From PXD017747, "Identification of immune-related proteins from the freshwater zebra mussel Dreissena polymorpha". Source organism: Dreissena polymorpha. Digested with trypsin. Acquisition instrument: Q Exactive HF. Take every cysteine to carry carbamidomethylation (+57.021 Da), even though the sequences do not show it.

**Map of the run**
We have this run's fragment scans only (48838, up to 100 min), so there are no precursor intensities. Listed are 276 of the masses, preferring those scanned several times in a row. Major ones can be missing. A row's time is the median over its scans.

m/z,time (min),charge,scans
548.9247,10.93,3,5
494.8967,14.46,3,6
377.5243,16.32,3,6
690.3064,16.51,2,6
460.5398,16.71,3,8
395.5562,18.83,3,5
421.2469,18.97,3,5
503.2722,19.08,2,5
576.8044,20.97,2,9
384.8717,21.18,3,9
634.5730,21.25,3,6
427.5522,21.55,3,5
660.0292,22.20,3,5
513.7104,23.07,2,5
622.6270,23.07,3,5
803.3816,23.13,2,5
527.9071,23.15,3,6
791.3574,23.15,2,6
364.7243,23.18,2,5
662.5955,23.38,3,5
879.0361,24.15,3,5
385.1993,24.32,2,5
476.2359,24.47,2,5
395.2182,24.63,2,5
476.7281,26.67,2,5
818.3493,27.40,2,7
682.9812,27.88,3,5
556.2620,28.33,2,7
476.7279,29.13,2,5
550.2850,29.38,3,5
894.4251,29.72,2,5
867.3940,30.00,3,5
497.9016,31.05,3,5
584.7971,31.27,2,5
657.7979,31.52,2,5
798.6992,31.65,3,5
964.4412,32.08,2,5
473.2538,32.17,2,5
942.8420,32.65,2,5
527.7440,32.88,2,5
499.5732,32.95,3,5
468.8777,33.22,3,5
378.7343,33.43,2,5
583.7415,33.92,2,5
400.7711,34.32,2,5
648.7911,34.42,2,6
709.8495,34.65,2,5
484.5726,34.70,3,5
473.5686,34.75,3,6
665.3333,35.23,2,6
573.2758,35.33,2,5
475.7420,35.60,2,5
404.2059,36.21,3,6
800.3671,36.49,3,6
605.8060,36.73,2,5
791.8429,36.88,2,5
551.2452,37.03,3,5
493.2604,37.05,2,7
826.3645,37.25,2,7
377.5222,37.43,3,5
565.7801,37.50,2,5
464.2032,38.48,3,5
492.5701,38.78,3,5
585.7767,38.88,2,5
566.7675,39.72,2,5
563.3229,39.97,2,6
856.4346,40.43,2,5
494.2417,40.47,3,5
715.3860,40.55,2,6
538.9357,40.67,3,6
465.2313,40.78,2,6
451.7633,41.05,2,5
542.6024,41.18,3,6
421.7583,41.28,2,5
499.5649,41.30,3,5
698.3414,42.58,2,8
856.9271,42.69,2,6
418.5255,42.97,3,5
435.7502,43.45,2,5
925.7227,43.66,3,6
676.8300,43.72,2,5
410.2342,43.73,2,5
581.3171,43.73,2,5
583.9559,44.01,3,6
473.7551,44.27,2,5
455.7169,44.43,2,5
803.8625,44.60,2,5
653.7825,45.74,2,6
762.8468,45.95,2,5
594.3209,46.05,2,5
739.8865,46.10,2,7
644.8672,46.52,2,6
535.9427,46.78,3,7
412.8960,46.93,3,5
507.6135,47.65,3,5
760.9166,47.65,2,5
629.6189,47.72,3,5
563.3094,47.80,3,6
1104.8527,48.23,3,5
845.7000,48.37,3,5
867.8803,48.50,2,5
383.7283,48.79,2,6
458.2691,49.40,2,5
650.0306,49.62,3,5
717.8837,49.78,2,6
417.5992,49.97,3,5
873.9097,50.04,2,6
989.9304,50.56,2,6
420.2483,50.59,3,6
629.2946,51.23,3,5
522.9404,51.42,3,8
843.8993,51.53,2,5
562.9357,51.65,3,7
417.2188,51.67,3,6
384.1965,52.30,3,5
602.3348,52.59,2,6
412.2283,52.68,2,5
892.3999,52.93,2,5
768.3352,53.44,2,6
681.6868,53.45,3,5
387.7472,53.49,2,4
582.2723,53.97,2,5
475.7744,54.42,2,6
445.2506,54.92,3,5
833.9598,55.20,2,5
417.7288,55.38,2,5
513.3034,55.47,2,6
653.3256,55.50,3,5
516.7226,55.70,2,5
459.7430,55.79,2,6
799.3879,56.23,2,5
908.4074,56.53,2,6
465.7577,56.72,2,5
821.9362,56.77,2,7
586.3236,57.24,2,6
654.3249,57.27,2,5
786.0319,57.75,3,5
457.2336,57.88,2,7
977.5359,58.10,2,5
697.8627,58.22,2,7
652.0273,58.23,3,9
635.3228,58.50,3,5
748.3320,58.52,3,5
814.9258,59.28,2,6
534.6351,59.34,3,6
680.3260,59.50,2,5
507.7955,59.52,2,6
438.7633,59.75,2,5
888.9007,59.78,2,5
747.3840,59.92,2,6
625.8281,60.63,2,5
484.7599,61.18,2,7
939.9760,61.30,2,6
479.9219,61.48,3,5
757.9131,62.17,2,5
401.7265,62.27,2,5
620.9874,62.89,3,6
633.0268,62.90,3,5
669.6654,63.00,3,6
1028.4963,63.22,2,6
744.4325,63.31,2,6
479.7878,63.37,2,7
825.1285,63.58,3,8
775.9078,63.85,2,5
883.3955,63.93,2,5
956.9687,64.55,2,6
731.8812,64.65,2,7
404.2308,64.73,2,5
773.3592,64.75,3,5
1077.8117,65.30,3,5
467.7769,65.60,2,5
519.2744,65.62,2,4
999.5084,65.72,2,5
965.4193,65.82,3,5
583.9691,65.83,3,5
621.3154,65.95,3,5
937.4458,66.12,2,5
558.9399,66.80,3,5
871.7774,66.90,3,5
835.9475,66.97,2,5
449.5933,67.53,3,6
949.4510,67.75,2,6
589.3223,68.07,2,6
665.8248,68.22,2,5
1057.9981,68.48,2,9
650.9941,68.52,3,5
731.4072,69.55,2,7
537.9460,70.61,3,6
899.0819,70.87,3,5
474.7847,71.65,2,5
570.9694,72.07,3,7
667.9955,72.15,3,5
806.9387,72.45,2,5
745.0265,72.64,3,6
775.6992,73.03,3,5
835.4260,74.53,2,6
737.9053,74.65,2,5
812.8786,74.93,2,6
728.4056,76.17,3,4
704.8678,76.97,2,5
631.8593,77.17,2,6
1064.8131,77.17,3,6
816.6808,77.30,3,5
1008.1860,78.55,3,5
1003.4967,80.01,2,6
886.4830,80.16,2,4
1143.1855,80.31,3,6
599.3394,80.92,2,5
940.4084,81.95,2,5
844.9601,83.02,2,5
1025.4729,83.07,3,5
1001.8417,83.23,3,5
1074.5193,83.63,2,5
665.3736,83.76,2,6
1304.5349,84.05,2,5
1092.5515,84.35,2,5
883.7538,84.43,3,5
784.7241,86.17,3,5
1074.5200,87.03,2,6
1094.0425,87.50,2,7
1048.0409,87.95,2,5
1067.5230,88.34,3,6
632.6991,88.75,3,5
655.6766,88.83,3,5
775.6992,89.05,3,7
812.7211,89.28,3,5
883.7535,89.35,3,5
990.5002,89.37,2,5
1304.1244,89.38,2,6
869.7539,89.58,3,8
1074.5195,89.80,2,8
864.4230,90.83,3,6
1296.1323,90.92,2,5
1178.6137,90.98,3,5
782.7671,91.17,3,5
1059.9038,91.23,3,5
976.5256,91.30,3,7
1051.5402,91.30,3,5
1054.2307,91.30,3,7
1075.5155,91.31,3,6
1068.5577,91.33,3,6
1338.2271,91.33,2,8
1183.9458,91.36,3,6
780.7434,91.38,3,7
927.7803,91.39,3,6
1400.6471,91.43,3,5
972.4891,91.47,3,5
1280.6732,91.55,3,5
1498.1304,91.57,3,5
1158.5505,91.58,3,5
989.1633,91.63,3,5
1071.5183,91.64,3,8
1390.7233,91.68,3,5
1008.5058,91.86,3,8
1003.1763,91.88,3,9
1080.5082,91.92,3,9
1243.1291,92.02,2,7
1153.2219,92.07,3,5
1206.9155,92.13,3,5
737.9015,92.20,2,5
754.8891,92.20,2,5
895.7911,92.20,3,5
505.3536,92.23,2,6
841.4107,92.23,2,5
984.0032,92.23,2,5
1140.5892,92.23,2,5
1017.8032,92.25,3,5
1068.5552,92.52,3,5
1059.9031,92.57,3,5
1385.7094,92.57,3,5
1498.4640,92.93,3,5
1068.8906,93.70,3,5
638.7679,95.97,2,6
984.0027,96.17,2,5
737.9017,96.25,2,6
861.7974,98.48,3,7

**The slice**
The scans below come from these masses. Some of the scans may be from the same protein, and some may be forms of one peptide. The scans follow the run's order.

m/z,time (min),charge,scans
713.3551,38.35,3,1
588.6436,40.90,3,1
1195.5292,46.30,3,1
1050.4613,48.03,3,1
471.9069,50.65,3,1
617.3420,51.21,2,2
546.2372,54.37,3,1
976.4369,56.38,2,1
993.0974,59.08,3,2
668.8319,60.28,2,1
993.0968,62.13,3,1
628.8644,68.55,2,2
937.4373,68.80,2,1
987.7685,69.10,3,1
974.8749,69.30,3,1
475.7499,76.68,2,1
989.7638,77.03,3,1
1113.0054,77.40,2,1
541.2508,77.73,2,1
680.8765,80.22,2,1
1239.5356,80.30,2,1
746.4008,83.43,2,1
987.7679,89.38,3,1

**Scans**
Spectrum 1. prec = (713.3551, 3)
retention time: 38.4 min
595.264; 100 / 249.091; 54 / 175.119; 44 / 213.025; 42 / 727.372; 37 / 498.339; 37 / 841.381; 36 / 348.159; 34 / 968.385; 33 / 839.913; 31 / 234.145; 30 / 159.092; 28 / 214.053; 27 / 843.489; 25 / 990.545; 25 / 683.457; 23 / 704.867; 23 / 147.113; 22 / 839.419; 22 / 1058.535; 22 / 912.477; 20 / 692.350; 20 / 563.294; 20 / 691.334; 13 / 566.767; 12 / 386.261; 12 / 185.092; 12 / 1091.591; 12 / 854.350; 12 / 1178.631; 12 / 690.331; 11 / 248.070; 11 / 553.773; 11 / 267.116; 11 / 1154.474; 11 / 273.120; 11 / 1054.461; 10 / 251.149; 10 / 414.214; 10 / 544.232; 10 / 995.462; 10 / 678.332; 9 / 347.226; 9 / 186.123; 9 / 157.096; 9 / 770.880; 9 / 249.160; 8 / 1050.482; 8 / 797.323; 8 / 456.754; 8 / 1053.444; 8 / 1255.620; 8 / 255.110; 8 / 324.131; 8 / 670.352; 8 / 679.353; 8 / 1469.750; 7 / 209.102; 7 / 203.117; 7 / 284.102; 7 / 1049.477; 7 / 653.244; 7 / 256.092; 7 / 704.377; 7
Rank 1: TM(ox)VIHADVDDLGKGGHELSK
Reliability: almost certain
Assignments:
249.091 b2
727.372 y7
348.159 b3
839.913 y16++ isotope
234.145 y2
147.113 y1
839.419 y16++
912.477 y9
185.092 b2-CH4SO
347.226 y3
770.880 y15++
456.754 y9++
1255.620 y12
324.131 internal-HAD
670.352 y6
1469.750 y14
Likely also present: CSSTFCGKPLLR (2+, m/z 713.35): y1 175.119, b2 248.070, y4 498.339, y6 683.457, y7 843.489, y10 1178.631

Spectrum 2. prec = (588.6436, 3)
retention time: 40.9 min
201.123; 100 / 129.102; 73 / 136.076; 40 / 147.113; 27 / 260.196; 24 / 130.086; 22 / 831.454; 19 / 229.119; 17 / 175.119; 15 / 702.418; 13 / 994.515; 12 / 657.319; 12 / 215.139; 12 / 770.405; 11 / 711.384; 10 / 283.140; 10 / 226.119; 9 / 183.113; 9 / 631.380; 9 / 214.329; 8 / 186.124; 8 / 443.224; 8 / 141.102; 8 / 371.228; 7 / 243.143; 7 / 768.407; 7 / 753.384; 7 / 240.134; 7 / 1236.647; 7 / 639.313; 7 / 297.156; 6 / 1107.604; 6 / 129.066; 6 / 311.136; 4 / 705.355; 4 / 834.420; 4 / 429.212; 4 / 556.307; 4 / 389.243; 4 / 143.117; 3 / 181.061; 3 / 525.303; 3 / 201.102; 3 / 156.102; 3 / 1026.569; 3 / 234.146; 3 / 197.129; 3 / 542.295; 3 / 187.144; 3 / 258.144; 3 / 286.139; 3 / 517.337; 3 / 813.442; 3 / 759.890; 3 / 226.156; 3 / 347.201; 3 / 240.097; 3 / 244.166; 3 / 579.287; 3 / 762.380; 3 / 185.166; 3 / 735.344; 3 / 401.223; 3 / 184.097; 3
Rank 1: DLNGKELYEANKEIK
Reliability: almost certain
Assignments:
201.123 a2
129.102 y1-H2O
136.076 imm. Y
147.113 y1
260.196 y2
130.086 y1-NH3
831.454 y7
229.119 b2
702.418 y6
994.515 y8
657.319 b6
770.405 b7
711.384 y12++
631.380 y5
186.124 internal-GK
443.224 internal-EANK
371.228 y3-H2O
243.143 internal-NK
768.407 y13++
753.384 b7-NH3
240.134 internal-KE-H2O
1236.647 y10
639.313 b6-H2O
1107.604 y9
429.212 internal-NGKE
389.243 y3
258.144 internal-KE
517.337 y4
813.442 y7-H2O
759.890 y13-NH3++

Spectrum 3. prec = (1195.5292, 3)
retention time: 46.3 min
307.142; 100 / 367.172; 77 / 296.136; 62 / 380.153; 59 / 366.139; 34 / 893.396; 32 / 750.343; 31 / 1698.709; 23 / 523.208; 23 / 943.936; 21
Rank 1: THGAPQDEERHAGDLGNVTATAETCDVNITDCK selected as M+2
Reliability: about even
Runners-up: THGAPQDEERHAGDLGN(deam)VTATAETCDVNITDCK selected as M+1 (less likely)
Either deamidation, or the instrument picked a heavier isotope.
Assignments, taking the likeliest candidate:
307.142 y2
367.172 b4
296.136 b3
893.396 b17++
750.343 y6

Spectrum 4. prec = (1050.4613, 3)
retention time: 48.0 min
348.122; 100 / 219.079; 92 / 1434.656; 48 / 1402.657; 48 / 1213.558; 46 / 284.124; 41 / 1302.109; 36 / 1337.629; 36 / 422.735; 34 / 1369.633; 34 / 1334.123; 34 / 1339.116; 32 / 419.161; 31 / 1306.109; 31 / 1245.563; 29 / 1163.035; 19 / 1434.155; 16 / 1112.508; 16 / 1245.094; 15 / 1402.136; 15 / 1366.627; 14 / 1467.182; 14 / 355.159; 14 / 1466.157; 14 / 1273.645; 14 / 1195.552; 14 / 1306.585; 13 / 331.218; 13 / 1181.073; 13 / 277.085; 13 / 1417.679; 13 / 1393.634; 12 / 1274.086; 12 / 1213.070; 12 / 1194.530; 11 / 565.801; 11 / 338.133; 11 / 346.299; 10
Rank 1: AM(ox)EAGGQTTFCLQM(diox)ENMASQASPSIERR
Reliability: less likely
Runners-up: AM(ox)EAGGQTTFCLQMENM(diox)ASQASPSIERR (less likely)
The fragments leave the site open.
Assignments, taking the likeliest candidate:
348.122 b3
219.079 b2
284.124 b3-CH4SO
1337.629 y23++
422.735 y7++
419.161 b4
355.159 b4-CH4SO
1466.157 y26++
331.218 y2
1194.530 y20++
565.801 y10++

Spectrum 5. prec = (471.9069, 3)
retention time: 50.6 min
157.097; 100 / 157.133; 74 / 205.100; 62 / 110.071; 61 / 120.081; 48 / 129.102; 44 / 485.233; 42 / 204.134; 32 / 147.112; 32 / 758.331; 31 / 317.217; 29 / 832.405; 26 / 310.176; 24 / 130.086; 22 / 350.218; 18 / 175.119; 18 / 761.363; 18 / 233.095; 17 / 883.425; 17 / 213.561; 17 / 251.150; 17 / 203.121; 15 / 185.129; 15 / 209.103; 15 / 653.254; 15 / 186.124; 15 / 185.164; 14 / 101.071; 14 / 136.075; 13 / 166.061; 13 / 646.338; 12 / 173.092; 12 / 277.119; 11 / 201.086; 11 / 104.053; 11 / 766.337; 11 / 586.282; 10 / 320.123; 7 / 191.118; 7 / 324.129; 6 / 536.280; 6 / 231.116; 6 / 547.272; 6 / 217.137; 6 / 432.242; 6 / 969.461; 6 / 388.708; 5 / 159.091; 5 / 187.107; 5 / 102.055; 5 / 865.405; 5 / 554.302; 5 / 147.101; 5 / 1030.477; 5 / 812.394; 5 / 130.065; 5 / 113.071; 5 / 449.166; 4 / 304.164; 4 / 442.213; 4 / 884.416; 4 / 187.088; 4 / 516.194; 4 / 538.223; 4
Rank 1: TMVIHADVDDLGK
Reliability: almost certain
Assignments:
205.100 a2
110.071 imm. H
129.102 y1-H2O
485.233 y9++
204.134 y2
147.112 y1
317.217 y3
832.405 y8
130.086 y1-NH3
350.218 internal-VIH
761.363 y7
233.095 b2
186.124 y2-H2O
646.338 y6
104.053 imm. M
324.129 internal-HAD
547.272 y5
432.242 y4
969.461 y9
187.107 y2-NH3
304.164 a3

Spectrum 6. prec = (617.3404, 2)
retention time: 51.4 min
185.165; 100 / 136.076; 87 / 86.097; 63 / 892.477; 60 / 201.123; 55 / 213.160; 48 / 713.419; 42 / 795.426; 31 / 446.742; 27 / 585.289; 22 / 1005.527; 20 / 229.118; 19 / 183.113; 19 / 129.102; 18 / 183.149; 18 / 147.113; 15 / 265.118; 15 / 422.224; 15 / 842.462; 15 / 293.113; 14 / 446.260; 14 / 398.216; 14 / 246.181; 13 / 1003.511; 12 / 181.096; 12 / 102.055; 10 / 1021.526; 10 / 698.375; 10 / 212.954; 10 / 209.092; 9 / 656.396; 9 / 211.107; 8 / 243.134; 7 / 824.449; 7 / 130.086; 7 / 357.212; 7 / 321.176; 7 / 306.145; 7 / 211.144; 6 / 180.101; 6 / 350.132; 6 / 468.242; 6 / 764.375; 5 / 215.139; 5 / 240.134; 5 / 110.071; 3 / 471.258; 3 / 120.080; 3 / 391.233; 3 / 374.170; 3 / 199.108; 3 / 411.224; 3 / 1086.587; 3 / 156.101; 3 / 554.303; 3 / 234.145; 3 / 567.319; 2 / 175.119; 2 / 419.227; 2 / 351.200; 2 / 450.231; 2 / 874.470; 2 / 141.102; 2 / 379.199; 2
Rank 1: VIEPPLYTSSK
Reliability: more likely than not
Assignments:
185.165 a2
136.076 imm. Y
86.097 imm. L/I
892.477 y8
213.160 b2
795.426 y7
446.742 y8++
585.289 y5
129.102 y1-H2O
183.149 internal-PL-CO
147.113 y1
265.118 internal-YT
422.224 y4
398.216 y7++
1003.511 y9-H2O
102.055 imm. E
1021.526 y9
698.375 y6
243.134 internal-IE
130.086 y1-NH3
321.176 y3
211.144 internal-PL
215.139 internal-IE-CO
471.258 internal-PPLY
234.145 y2
874.470 y8-H2O

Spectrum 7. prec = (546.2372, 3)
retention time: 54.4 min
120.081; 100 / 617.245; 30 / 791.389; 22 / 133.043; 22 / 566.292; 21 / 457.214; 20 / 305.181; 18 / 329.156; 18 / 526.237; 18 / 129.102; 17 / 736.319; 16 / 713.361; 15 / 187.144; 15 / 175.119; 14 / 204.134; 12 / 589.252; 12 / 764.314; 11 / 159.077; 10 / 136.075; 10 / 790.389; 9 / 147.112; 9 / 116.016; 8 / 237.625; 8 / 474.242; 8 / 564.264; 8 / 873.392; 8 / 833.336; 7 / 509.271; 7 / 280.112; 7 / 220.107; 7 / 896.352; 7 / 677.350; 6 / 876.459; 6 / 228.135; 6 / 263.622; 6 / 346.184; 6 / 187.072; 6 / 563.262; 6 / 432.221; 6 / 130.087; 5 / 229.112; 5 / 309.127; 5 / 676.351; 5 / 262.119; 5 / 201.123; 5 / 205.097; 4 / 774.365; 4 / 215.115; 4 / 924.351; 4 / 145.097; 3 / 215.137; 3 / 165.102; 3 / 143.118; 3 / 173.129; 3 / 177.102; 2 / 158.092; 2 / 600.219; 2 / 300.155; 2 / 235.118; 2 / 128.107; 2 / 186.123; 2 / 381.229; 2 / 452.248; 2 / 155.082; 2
Rank 1: RGDQCFCFGGFTGK
Reliability: almost certain
Assignments:
120.081 imm. F
617.245 b5
133.043 imm. C(cam)
566.292 y6
457.214 b4
305.181 y3
329.156 b3
129.102 y1-H2O
736.319 a6
713.361 y7
204.134 y2
589.252 a5
764.314 b6
159.077 internal-TG
147.112 y1
873.392 y8
509.271 y5
220.107 b4-H2O++
896.352 a7
130.087 y1-NH3
229.112 b4++
309.127 b5++
262.119 internal-FGG
205.097 internal-FG
924.351 b7
177.102 internal-FG-CO
600.219 b5-NH3
186.123 y2-H2O
452.248 y4
Likely also present: DAINLMQER (2+, m/z 545.27): y1 175.119, b2 187.072, b3 300.155, y3 432.221, y4 563.262, y6 790.389

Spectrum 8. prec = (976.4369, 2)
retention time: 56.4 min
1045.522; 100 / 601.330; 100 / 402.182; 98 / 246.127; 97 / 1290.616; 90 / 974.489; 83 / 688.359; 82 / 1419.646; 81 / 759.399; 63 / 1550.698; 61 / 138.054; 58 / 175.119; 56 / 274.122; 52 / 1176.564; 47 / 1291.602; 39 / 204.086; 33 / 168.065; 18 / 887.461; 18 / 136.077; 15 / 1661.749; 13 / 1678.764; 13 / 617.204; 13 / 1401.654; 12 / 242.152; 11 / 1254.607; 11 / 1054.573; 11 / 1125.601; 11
Rank 1: CLQMENMASQASPSIER
Reliability: almost certain
Assignments:
1045.522 y10
601.330 y5
402.182 b3
246.127 a2
1290.616 y12
974.489 y9
688.359 y6
1419.646 y13
759.399 y7
1550.698 y14
175.119 y1
274.122 b2
1176.564 y11
887.461 y8
1661.749 y15-NH3
1678.764 y15
1401.654 y13-H2O
242.152 internal-LQ

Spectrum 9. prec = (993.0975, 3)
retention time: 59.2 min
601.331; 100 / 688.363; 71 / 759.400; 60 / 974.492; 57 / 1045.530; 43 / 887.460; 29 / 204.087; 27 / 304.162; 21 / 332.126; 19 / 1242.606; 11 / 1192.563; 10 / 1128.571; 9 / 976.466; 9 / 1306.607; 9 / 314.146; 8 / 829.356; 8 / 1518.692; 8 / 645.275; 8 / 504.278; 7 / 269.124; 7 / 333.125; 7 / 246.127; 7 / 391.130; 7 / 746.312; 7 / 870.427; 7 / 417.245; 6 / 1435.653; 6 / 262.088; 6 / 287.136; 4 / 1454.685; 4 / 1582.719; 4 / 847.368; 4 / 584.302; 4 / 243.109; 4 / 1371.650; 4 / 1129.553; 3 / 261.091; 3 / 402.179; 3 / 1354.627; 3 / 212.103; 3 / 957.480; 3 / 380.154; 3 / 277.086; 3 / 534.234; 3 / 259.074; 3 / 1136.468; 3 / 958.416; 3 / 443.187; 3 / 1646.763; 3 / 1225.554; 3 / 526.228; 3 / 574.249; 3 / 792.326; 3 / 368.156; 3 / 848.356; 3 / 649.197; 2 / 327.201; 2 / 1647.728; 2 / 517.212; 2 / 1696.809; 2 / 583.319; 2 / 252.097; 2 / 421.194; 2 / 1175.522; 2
Relative to scan 8, the neutral mass is about 1025.41 Da heavier. Recurring here: scan 8's y5, y6, y7, y8, y9 and y10.
Rank 1: AMEAGGQTTFCLQM(ox)ENM(ox)ASQASPSIER
Reliability: almost certain
Assignments:
601.331 y5
688.363 y6
759.400 y7
974.492 y9
1045.530 y10
887.460 y8
304.162 y2
332.126 b3
1242.606 y12-CH4SO
1192.563 y11
1128.571 y11-CH4SO
1306.607 y12
314.146 internal-AGGQ
829.356 b9-H2O
1518.692 y14-CH4SO
504.278 y4
333.125 internal-NM(ox)A
391.130 internal-M(ox)EN
746.312 b8
870.427 y8-NH3
417.245 y3
1435.653 y13
262.088 internal-NM(ox)
287.136 y2-NH3
847.368 b9
584.302 y5-NH3
243.109 internal-GGQ
1371.650 y13-CH4SO
261.091 internal-ME
402.179 internal-CLQ
277.086 internal-M(ox)E
259.074 internal-M(ox)E-H2O
517.212 b6
583.319 y5-H2O
421.194 internal-FCL

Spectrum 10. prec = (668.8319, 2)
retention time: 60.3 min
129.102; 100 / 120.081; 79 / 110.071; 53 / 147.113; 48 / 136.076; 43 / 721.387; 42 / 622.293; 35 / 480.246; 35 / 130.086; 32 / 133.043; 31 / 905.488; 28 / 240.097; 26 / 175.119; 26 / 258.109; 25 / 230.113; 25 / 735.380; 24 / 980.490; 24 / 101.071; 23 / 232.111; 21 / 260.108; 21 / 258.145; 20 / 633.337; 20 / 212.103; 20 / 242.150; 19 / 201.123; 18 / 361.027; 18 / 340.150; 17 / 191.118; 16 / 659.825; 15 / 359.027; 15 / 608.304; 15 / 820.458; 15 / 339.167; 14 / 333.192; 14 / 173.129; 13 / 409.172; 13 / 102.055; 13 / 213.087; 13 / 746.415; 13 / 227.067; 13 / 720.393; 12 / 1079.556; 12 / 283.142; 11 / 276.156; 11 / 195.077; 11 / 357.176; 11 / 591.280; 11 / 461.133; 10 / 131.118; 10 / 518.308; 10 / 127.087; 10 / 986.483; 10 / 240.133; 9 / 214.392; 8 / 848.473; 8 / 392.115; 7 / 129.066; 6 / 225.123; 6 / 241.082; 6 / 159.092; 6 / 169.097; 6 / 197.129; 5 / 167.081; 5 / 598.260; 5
Rank 1: QEVCVLQGFEK
Reliability: almost certain
Assignments:
129.102 y1-H2O
120.081 imm. F
147.113 y1
721.387 y6
480.246 y4
130.086 y1-NH3
133.043 imm. C(cam)
240.097 b2-H2O
258.109 b2
230.113 a2
980.490 y8
101.071 a1
232.111 internal-VC-CO
260.108 internal-VC
258.145 y2-H2O
242.150 internal-LQ
340.150 b3-NH3
659.825 p-H2O++
608.304 y5
820.458 y7
339.167 b3-H2O
102.055 imm. E
1079.556 y9
276.156 y2
357.176 b3
591.280 y5-NH3
241.082 b2-NH3
598.260 b5-H2O

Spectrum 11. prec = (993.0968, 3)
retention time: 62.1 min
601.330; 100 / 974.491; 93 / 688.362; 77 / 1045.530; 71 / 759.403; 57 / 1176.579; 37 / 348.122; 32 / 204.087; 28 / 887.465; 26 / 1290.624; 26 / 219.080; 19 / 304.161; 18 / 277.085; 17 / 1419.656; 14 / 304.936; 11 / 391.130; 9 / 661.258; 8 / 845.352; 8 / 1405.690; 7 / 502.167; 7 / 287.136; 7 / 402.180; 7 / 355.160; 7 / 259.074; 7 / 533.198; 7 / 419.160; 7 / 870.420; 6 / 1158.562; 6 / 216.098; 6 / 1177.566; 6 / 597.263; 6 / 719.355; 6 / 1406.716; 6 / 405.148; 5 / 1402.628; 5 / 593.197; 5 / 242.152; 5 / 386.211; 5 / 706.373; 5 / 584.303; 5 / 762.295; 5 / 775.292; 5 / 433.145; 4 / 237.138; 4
The same precursor as scan 9, but 3 min later. A modification may sit on another residue here, which would move the fragments between the two sites. Recurring here: scan 9's y2, y5, y6, y7, y8, y9 and y10.
Rank 1: AM(ox)EAGGQTTFCLQM(ox)ENMASQASPSIER
Reliability: almost certain
Assignments:
601.330 y5
974.491 y9
688.362 y6
1045.530 y10
759.403 y7
1176.579 y11
348.122 b3
887.465 y8
1290.624 y12
219.080 b2
304.161 y2
277.085 internal-M(ox)E
1419.656 y13
391.130 internal-M(ox)EN
661.258 b7
845.352 b9-H2O
287.136 y2-NH3
402.180 internal-CLQ
355.160 b4-CH4SO
259.074 internal-M(ox)E-H2O
533.198 b6
419.160 b4
870.420 y8-NH3
1158.562 y11-H2O
216.098 internal-SQ
597.263 b7-CH4SO
1402.628 y13-NH3
242.152 internal-LQ
584.303 y5-NH3
762.295 b8

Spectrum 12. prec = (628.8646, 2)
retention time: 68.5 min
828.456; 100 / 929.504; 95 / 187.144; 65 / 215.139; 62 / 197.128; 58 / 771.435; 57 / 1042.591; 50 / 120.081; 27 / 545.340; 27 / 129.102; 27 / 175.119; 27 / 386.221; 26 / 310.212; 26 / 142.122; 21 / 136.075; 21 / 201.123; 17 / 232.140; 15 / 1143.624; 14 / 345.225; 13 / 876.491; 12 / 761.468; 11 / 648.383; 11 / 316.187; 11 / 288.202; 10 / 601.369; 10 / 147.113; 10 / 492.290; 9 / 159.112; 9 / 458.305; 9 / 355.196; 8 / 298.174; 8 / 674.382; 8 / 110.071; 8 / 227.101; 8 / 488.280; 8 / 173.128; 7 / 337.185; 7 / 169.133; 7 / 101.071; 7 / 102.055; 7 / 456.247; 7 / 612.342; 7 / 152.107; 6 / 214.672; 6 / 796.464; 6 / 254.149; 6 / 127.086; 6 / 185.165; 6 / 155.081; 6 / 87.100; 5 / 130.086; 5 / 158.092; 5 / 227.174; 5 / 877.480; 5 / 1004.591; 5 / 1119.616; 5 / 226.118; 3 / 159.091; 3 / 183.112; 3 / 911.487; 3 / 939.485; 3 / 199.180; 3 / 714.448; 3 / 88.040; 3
Rank 1: ITLTGPESIIGR
Reliability: almost certain
Assignments:
828.456 y8
929.504 y9
187.144 a2
215.139 b2
197.128 b2-H2O
771.435 y7
1042.591 y10
545.340 y5
175.119 y1
386.221 y7++
310.212 b3-H2O
201.123 internal-SI
232.140 y2
345.225 y3
316.187 internal-TLT
458.305 y4
298.174 internal-TLT-H2O
674.382 y6
227.101 internal-PE
173.128 internal-SI-CO
102.055 imm. E
456.247 y9-H2O++
127.086 internal-GP-CO
155.081 internal-GP
158.092 y1-NH3
227.174 internal-II
183.112 internal-SI-H2O
911.487 y9-H2O
199.180 internal-II-CO

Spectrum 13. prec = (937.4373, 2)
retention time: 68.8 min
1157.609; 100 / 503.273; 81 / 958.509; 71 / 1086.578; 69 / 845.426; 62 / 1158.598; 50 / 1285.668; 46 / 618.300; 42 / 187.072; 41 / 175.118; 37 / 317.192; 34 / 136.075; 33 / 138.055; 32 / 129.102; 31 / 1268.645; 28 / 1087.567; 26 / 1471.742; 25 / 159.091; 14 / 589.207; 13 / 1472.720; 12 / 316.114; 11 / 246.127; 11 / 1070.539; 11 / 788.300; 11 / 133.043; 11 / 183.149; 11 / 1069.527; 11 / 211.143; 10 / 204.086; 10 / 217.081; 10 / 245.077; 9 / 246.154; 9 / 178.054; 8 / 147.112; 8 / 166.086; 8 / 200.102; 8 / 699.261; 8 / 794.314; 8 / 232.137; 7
Rank 1: ADESGEQAQLNLDWAAR
Reliability: almost certain
Assignments:
1157.609 y10
503.273 y4
958.509 y8
1086.578 y9
845.426 y7
1285.668 y11
618.300 y5
187.072 b2
175.118 y1
317.192 y3
1268.645 y11-NH3
1471.742 y13
159.091 imm. W
589.207 b6
316.114 b3
1070.539 y9-NH3 isotope
788.300 b8
1069.527 y9-NH3
217.081 internal-ES
245.077 internal-DE
246.154 y2
200.102 internal-QA
699.261 b7-H2O

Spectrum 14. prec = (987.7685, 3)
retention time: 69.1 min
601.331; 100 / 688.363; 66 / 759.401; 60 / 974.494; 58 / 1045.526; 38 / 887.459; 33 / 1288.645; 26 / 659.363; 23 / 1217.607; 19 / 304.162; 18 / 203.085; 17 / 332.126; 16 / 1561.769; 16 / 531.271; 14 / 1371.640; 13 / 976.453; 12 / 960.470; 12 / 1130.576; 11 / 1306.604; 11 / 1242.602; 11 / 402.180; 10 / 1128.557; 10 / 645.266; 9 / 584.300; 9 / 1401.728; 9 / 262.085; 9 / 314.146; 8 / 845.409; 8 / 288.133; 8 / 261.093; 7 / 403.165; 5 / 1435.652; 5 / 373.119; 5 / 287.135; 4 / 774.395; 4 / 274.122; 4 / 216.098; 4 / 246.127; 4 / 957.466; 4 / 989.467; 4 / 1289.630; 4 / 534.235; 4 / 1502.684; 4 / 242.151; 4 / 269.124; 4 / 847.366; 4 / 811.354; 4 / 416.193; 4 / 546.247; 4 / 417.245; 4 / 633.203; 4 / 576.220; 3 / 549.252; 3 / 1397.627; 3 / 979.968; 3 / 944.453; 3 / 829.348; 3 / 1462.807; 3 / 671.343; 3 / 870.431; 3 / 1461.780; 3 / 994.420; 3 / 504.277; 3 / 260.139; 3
Compared with scan 11, the neutral mass is about 15.98 Da lighter. The peaks in common include scan 11's y2, y5, y6, y7, y8, y9 and y10. Shifted by that mass: scan 11's b4 to 403.165, b7 to 645.266.
Rank 1: AMEAGGQTTFCLQMENM(ox)ASQASPSIER
Reliability: almost certain
Assignments:
601.331 y5
688.363 y6
759.401 y7
974.494 y9
1045.526 y10
887.459 y8
304.162 y2
203.085 b2
332.126 b3
1306.604 y12
1242.602 y12-CH4SO
402.180 internal-CLQ
1128.557 y11-CH4SO
645.266 b7
584.300 y5-NH3
262.085 internal-NM(ox)
314.146 internal-AGGQ
261.093 internal-ME
403.165 b4
1435.652 y13
287.135 y2-NH3
274.122 internal-CL
216.098 internal-SQ
246.127 internal-CL-CO
957.466 y9-NH3
1502.684 y14-CH4SO
242.151 internal-LQ
847.366 b9
417.245 y3
549.252 internal-FCLQ
829.348 b9-H2O
671.343 y6-NH3
870.431 y8-NH3
504.277 y4

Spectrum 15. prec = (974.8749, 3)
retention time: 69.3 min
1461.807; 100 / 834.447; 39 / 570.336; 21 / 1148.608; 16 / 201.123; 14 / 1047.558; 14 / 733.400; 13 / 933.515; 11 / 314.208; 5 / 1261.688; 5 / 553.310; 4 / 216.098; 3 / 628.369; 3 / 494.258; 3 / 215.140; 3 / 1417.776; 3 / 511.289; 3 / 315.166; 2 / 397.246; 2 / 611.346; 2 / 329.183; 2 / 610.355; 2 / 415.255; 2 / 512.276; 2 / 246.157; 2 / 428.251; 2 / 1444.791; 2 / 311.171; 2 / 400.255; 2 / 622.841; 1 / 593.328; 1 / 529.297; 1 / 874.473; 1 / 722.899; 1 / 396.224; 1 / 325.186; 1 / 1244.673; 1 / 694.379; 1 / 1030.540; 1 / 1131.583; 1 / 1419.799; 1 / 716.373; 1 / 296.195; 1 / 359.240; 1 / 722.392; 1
Rank 1: no peptide assigned

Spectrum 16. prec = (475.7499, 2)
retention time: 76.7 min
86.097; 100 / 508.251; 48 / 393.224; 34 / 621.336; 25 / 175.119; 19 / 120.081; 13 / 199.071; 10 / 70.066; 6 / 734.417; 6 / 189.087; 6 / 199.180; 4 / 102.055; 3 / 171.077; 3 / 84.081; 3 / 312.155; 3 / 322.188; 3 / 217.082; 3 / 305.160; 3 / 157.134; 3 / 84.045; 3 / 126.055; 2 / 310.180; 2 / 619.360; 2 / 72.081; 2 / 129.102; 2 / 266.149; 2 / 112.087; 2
Rank 1: ESLLDAFR
Reliability: almost certain
Assignments:
86.097 imm. L/I
508.251 y4
393.224 y3
621.336 y5
175.119 y1
120.081 imm. F
199.071 b2-H2O
734.417 y6
189.087 a2
102.055 a1
312.155 b3-H2O
322.188 y2
217.082 b2
305.160 y2-NH3
84.045 imm. E-H2O
112.087 imm. R-NH3

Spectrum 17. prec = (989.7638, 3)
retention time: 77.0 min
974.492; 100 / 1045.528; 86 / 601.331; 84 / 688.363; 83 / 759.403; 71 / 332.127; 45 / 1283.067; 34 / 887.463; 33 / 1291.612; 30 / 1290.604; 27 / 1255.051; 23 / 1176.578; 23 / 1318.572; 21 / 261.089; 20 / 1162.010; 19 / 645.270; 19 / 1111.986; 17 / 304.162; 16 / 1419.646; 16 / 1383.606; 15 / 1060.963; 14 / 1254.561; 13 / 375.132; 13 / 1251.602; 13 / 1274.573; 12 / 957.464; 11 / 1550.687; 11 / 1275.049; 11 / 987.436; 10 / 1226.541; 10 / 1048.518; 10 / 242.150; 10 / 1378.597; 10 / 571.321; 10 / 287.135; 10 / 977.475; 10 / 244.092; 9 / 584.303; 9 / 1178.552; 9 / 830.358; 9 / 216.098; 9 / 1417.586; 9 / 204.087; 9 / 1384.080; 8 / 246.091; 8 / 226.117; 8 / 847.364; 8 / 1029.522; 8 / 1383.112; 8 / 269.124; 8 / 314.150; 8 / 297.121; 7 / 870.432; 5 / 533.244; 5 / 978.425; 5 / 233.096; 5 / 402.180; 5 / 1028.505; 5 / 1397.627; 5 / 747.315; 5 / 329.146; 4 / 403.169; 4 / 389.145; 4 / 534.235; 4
Rank 1: no peptide assigned

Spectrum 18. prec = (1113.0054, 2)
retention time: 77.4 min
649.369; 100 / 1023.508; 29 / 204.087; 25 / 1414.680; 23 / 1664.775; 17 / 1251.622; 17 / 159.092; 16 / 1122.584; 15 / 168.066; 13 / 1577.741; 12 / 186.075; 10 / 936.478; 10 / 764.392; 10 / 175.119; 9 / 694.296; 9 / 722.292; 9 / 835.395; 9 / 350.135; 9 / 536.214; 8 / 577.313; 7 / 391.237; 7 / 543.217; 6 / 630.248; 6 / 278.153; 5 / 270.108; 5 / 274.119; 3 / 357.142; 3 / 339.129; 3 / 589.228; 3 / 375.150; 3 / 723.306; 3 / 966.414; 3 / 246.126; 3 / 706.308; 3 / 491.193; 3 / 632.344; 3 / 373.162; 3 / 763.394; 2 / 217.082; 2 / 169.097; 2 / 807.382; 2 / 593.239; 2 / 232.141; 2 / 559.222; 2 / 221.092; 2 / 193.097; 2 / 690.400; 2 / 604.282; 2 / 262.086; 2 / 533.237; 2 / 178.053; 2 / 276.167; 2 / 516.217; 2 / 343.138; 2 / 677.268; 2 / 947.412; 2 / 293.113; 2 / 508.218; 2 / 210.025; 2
Rank 1: ADTSWSYYEVSTADPYLTR
Reliability: almost certain
Assignments:
649.369 y5
1023.508 y9
1414.680 y12
1664.775 y14
1251.622 y11
159.092 imm. W
1122.584 y10
1577.741 y13
936.478 y8
764.392 y6
175.119 y1
543.217 b5-H2O
630.248 b6-H2O
270.108 b3-H2O
274.119 internal-SW
357.142 b4-H2O
375.150 b4
246.126 internal-SW-CO
632.344 y5-NH3
217.082 internal-DT
276.167 y2
293.113 internal-YE

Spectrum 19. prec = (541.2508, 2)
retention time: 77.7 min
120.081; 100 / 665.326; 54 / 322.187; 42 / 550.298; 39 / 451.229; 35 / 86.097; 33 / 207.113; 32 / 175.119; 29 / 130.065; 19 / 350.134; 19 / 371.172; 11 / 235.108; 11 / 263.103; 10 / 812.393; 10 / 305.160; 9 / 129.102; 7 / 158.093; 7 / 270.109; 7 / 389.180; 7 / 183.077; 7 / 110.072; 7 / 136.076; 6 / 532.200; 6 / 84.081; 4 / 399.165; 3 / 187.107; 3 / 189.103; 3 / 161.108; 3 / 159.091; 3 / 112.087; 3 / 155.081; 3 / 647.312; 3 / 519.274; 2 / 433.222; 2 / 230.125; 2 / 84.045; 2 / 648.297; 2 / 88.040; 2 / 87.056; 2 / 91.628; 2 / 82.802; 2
Rank 1: (pyro)-QASFDVEFR
Reliability: almost certain
Assignments:
120.081 imm. F
665.326 y5
322.187 y2
550.298 y4
451.229 y3
207.113 internal-SF-CO
175.119 y1
350.134 internal-SFD
235.108 internal-SF
263.103 internal-FD
812.393 y6
305.160 y2-NH3
158.093 y1-NH3
270.109 b3
183.077 b2
532.200 b5
399.165 b4-H2O
112.087 imm. R-NH3
155.081 a2
647.312 y5-H2O
433.222 y3-H2O
84.045 a1
648.297 y5-NH3
88.040 imm. D

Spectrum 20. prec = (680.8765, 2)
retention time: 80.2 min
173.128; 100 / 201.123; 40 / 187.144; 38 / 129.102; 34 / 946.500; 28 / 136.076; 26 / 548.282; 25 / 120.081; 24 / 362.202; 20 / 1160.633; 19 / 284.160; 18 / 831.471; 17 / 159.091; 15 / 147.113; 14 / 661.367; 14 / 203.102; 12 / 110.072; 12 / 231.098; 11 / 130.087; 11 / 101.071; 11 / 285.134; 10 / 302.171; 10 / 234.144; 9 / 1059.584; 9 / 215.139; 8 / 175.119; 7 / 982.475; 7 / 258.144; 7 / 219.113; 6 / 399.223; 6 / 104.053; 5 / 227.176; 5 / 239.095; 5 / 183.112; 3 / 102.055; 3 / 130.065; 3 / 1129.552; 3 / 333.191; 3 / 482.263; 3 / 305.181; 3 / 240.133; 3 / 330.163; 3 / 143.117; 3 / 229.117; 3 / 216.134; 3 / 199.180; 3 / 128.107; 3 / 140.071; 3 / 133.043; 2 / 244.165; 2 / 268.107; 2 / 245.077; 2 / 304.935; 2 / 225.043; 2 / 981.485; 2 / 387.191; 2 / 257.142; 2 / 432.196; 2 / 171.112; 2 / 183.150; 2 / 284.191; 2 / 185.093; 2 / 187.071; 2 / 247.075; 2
Rank 1: TVTIDGLLWGASK
Reliability: almost certain
Assignments:
173.128 a2
201.123 b2
187.144 internal-TI-CO
129.102 y1-H2O
946.500 y9
548.282 y5
362.202 y4
1160.633 y11
284.160 b3-H2O
831.471 y8
159.091 imm. W
147.113 y1
661.367 y6
130.087 y1-NH3
302.171 b3
234.144 y2
1059.584 y10
215.139 internal-TI
399.223 internal-IDGL
227.176 internal-LL
183.112 b2-H2O
305.181 y3
330.163 internal-TID
143.117 internal-GL-CO
229.117 internal-ID
216.134 y2-H2O
199.180 internal-LL-CO
171.112 internal-GL

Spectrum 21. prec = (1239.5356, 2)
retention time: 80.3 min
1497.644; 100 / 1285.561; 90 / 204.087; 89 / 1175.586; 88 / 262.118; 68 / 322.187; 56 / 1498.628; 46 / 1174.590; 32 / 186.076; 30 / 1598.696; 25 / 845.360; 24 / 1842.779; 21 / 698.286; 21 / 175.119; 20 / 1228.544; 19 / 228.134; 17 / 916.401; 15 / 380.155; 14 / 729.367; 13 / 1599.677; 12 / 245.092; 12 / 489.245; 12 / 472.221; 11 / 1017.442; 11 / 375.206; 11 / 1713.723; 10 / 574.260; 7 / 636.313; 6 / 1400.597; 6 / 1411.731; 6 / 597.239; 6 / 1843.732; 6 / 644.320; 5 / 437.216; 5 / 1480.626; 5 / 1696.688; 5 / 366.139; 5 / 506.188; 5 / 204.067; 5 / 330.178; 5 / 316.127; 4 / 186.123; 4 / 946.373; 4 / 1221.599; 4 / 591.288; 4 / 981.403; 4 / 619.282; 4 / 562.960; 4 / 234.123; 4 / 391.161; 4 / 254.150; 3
Rank 1: FNINFEDTPDGPNTAFTCDFR
Reliability: almost certain
Assignments:
1497.644 y13
1285.561 y11
262.118 b2
322.187 y2
1598.696 y14
845.360 y6
1842.779 y16
698.286 y5
175.119 y1
1228.544 y10
228.134 internal-NI
916.401 y7
245.092 b2-NH3
489.245 b4
472.221 b4-NH3
1017.442 y8
375.206 b3
1713.723 y15
636.313 b5
1400.597 y12
597.239 y4
437.216 y3
1480.626 y13-NH3
1696.688 y15-NH3
506.188 internal-NFED
619.282 b5-NH3
234.123 a2
391.161 internal-NFE

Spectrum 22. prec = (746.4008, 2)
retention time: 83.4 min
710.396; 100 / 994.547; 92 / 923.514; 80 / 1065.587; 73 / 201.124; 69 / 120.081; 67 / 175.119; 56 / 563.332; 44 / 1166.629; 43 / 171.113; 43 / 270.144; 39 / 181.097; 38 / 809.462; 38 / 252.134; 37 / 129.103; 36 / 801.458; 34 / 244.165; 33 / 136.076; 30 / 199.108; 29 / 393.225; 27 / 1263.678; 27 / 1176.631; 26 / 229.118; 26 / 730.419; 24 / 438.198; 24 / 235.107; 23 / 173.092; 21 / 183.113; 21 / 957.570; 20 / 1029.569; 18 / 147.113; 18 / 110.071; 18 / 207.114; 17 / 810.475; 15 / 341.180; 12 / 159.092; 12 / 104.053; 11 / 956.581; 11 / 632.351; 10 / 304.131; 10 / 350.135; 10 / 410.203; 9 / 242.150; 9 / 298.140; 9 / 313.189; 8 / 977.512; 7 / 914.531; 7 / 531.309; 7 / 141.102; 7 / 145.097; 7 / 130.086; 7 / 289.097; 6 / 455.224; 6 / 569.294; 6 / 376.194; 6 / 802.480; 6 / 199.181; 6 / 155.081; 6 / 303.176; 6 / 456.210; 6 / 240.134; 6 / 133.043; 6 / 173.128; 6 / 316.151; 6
Rank 1: LDPTAANVFGIAFR
Reliability: almost certain
Assignments:
710.396 y6
994.547 y9
923.514 y8
1065.587 y10
201.124 a2
120.081 imm. F
175.119 y1
563.332 y5
1166.629 y11
171.113 internal-GI
270.144 internal-PTA
181.097 internal-PT-H2O
809.462 y7
252.134 internal-PTA-H2O
199.108 internal-PT
393.225 y3
1263.678 y12
229.118 b2
173.092 internal-TA
341.180 internal-PTAA
632.351 y12++
242.150 internal-GIA
977.512 y9-NH3
145.097 internal-TA-CO
455.224 internal-PTAAN
569.294 b6
376.194 y3-NH3
155.081 internal-TA-H2O

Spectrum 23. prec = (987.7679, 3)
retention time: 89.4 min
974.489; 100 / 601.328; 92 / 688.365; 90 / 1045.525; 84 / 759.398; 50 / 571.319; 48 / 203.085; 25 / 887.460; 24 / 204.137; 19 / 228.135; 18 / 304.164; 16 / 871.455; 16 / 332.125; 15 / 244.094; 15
Rank 1: AMEAGGQTTFCLQM(ox)ENMASQASPSIER
Reliability: about even
Runners-up: AMEAGGQTTFCLQMENM(ox)ASQASPSIER (about even)
The fragments leave the site open.
Assignments, taking the likeliest candidate:
974.489 y9
601.328 y5
688.365 y6
1045.525 y10
759.398 y7
203.085 b2
887.460 y8
304.164 y2
332.125 b3
244.094 internal-EN

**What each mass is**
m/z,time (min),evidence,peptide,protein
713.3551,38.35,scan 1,TM(ox)VIHADVDDLGKGGHELSK,Superoxide dismutase [Cu-Zn] (A0A9D4CZC2)
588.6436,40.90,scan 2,DLNGKELYEANKEIK,Uncharacterized protein (A0A9D4GQW9)
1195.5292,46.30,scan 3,THGAPQDEERHAGDLGNVTATAETCDVNITDCK selected as M+2 (only a guess),"Superoxide dismutase [Cu-Zn] (A0A9D4CZC2), if the peptide is right"
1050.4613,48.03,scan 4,AM(ox)EAGGQTTFCLQM(diox)ENMASQASPSIERR (only a guess),"Uncharacterized protein (A0A9D4K8L4), if the peptide is right"
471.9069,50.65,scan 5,TMVIHADVDDLGK,Superoxide dismutase [Cu-Zn] (A0A9D4CZC2)
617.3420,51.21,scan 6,VIEPPLYTSSK (uncertain),-
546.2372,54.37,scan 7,RGDQCFCFGGFTGK,Uncharacterized protein (A0A9D4GQW9)
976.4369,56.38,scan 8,CLQMENMASQASPSIER,Uncharacterized protein (A0A9D4K8L4)
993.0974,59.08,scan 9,AMEAGGQTTFCLQM(ox)ENM(ox)ASQASPSIER,Uncharacterized protein (A0A9D4K8L4)
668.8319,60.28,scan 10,QEVCVLQGFEK,Uncharacterized protein (A0A9D4GQW9)
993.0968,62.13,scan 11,AM(ox)EAGGQTTFCLQM(ox)ENMASQASPSIER,Uncharacterized protein (A0A9D4K8L4)
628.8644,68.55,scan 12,ITLTGPESIIGR,Superoxide dismutase [Cu-Zn] (A0A9D4CZC2)
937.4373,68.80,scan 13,ADESGEQAQLNLDWAAR,Chitinase (A0A9D4LRT9)
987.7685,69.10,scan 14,AMEAGGQTTFCLQMENM(ox)ASQASPSIER,Uncharacterized protein (A0A9D4K8L4)
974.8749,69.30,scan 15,no label,-
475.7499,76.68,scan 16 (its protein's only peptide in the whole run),ESLLDAFR,EF-hand domain-containing protein (A0A9D4L7Y8) (rests on one peptide)
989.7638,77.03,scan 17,no label,-
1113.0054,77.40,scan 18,ADTSWSYYEVSTADPYLTR,Coronin (A0A9D4CR63)
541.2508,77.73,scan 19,(pyro)-QASFDVEFR,Uncharacterized protein (A0A9D4GQW9)
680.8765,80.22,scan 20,TVTIDGLLWGASK,Translation elongation factor EF1B beta/delta subunit guanine nucleotide exchange domain-containing protein (A0A9D4GVE3)
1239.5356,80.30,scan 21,FNINFEDTPDGPNTAFTCDFR,Galectin (A0A9D4H550)
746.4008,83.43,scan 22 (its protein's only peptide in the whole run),LDPTAANVFGIAFR,Peroxidase (A0A9D4E1L0) (rests on one peptide)
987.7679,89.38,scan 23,AMEAGGQTTFCLQM(ox)ENMASQASPSIER (site uncertain),Uncharacterized protein (A0A9D4K8L4)

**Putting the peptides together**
- Scans 1, 5 and 12: 3 peptides of Superoxide dismutase [Cu-Zn] (DPMN_042836, A0A9D4CZC2). These scans cover residues 104-135 of its 153 residues. Scan 3 may belong here too.
- Scans 2, 7, 10 and 19: 4 peptides of Uncharacterized protein (DPMN_121882, A0A9D4GQW9). These scans cover residues 36-44, 56-70, 292-302 and 326-339 of its 396 residues.
- Scans 8, 9, 11, 14 and 23: 2 peptides of Uncharacterized protein (DPMN_108185, A0A9D4K8L4). These scans cover residues 4-30 of its 67 residues. Scan 4 may belong here too.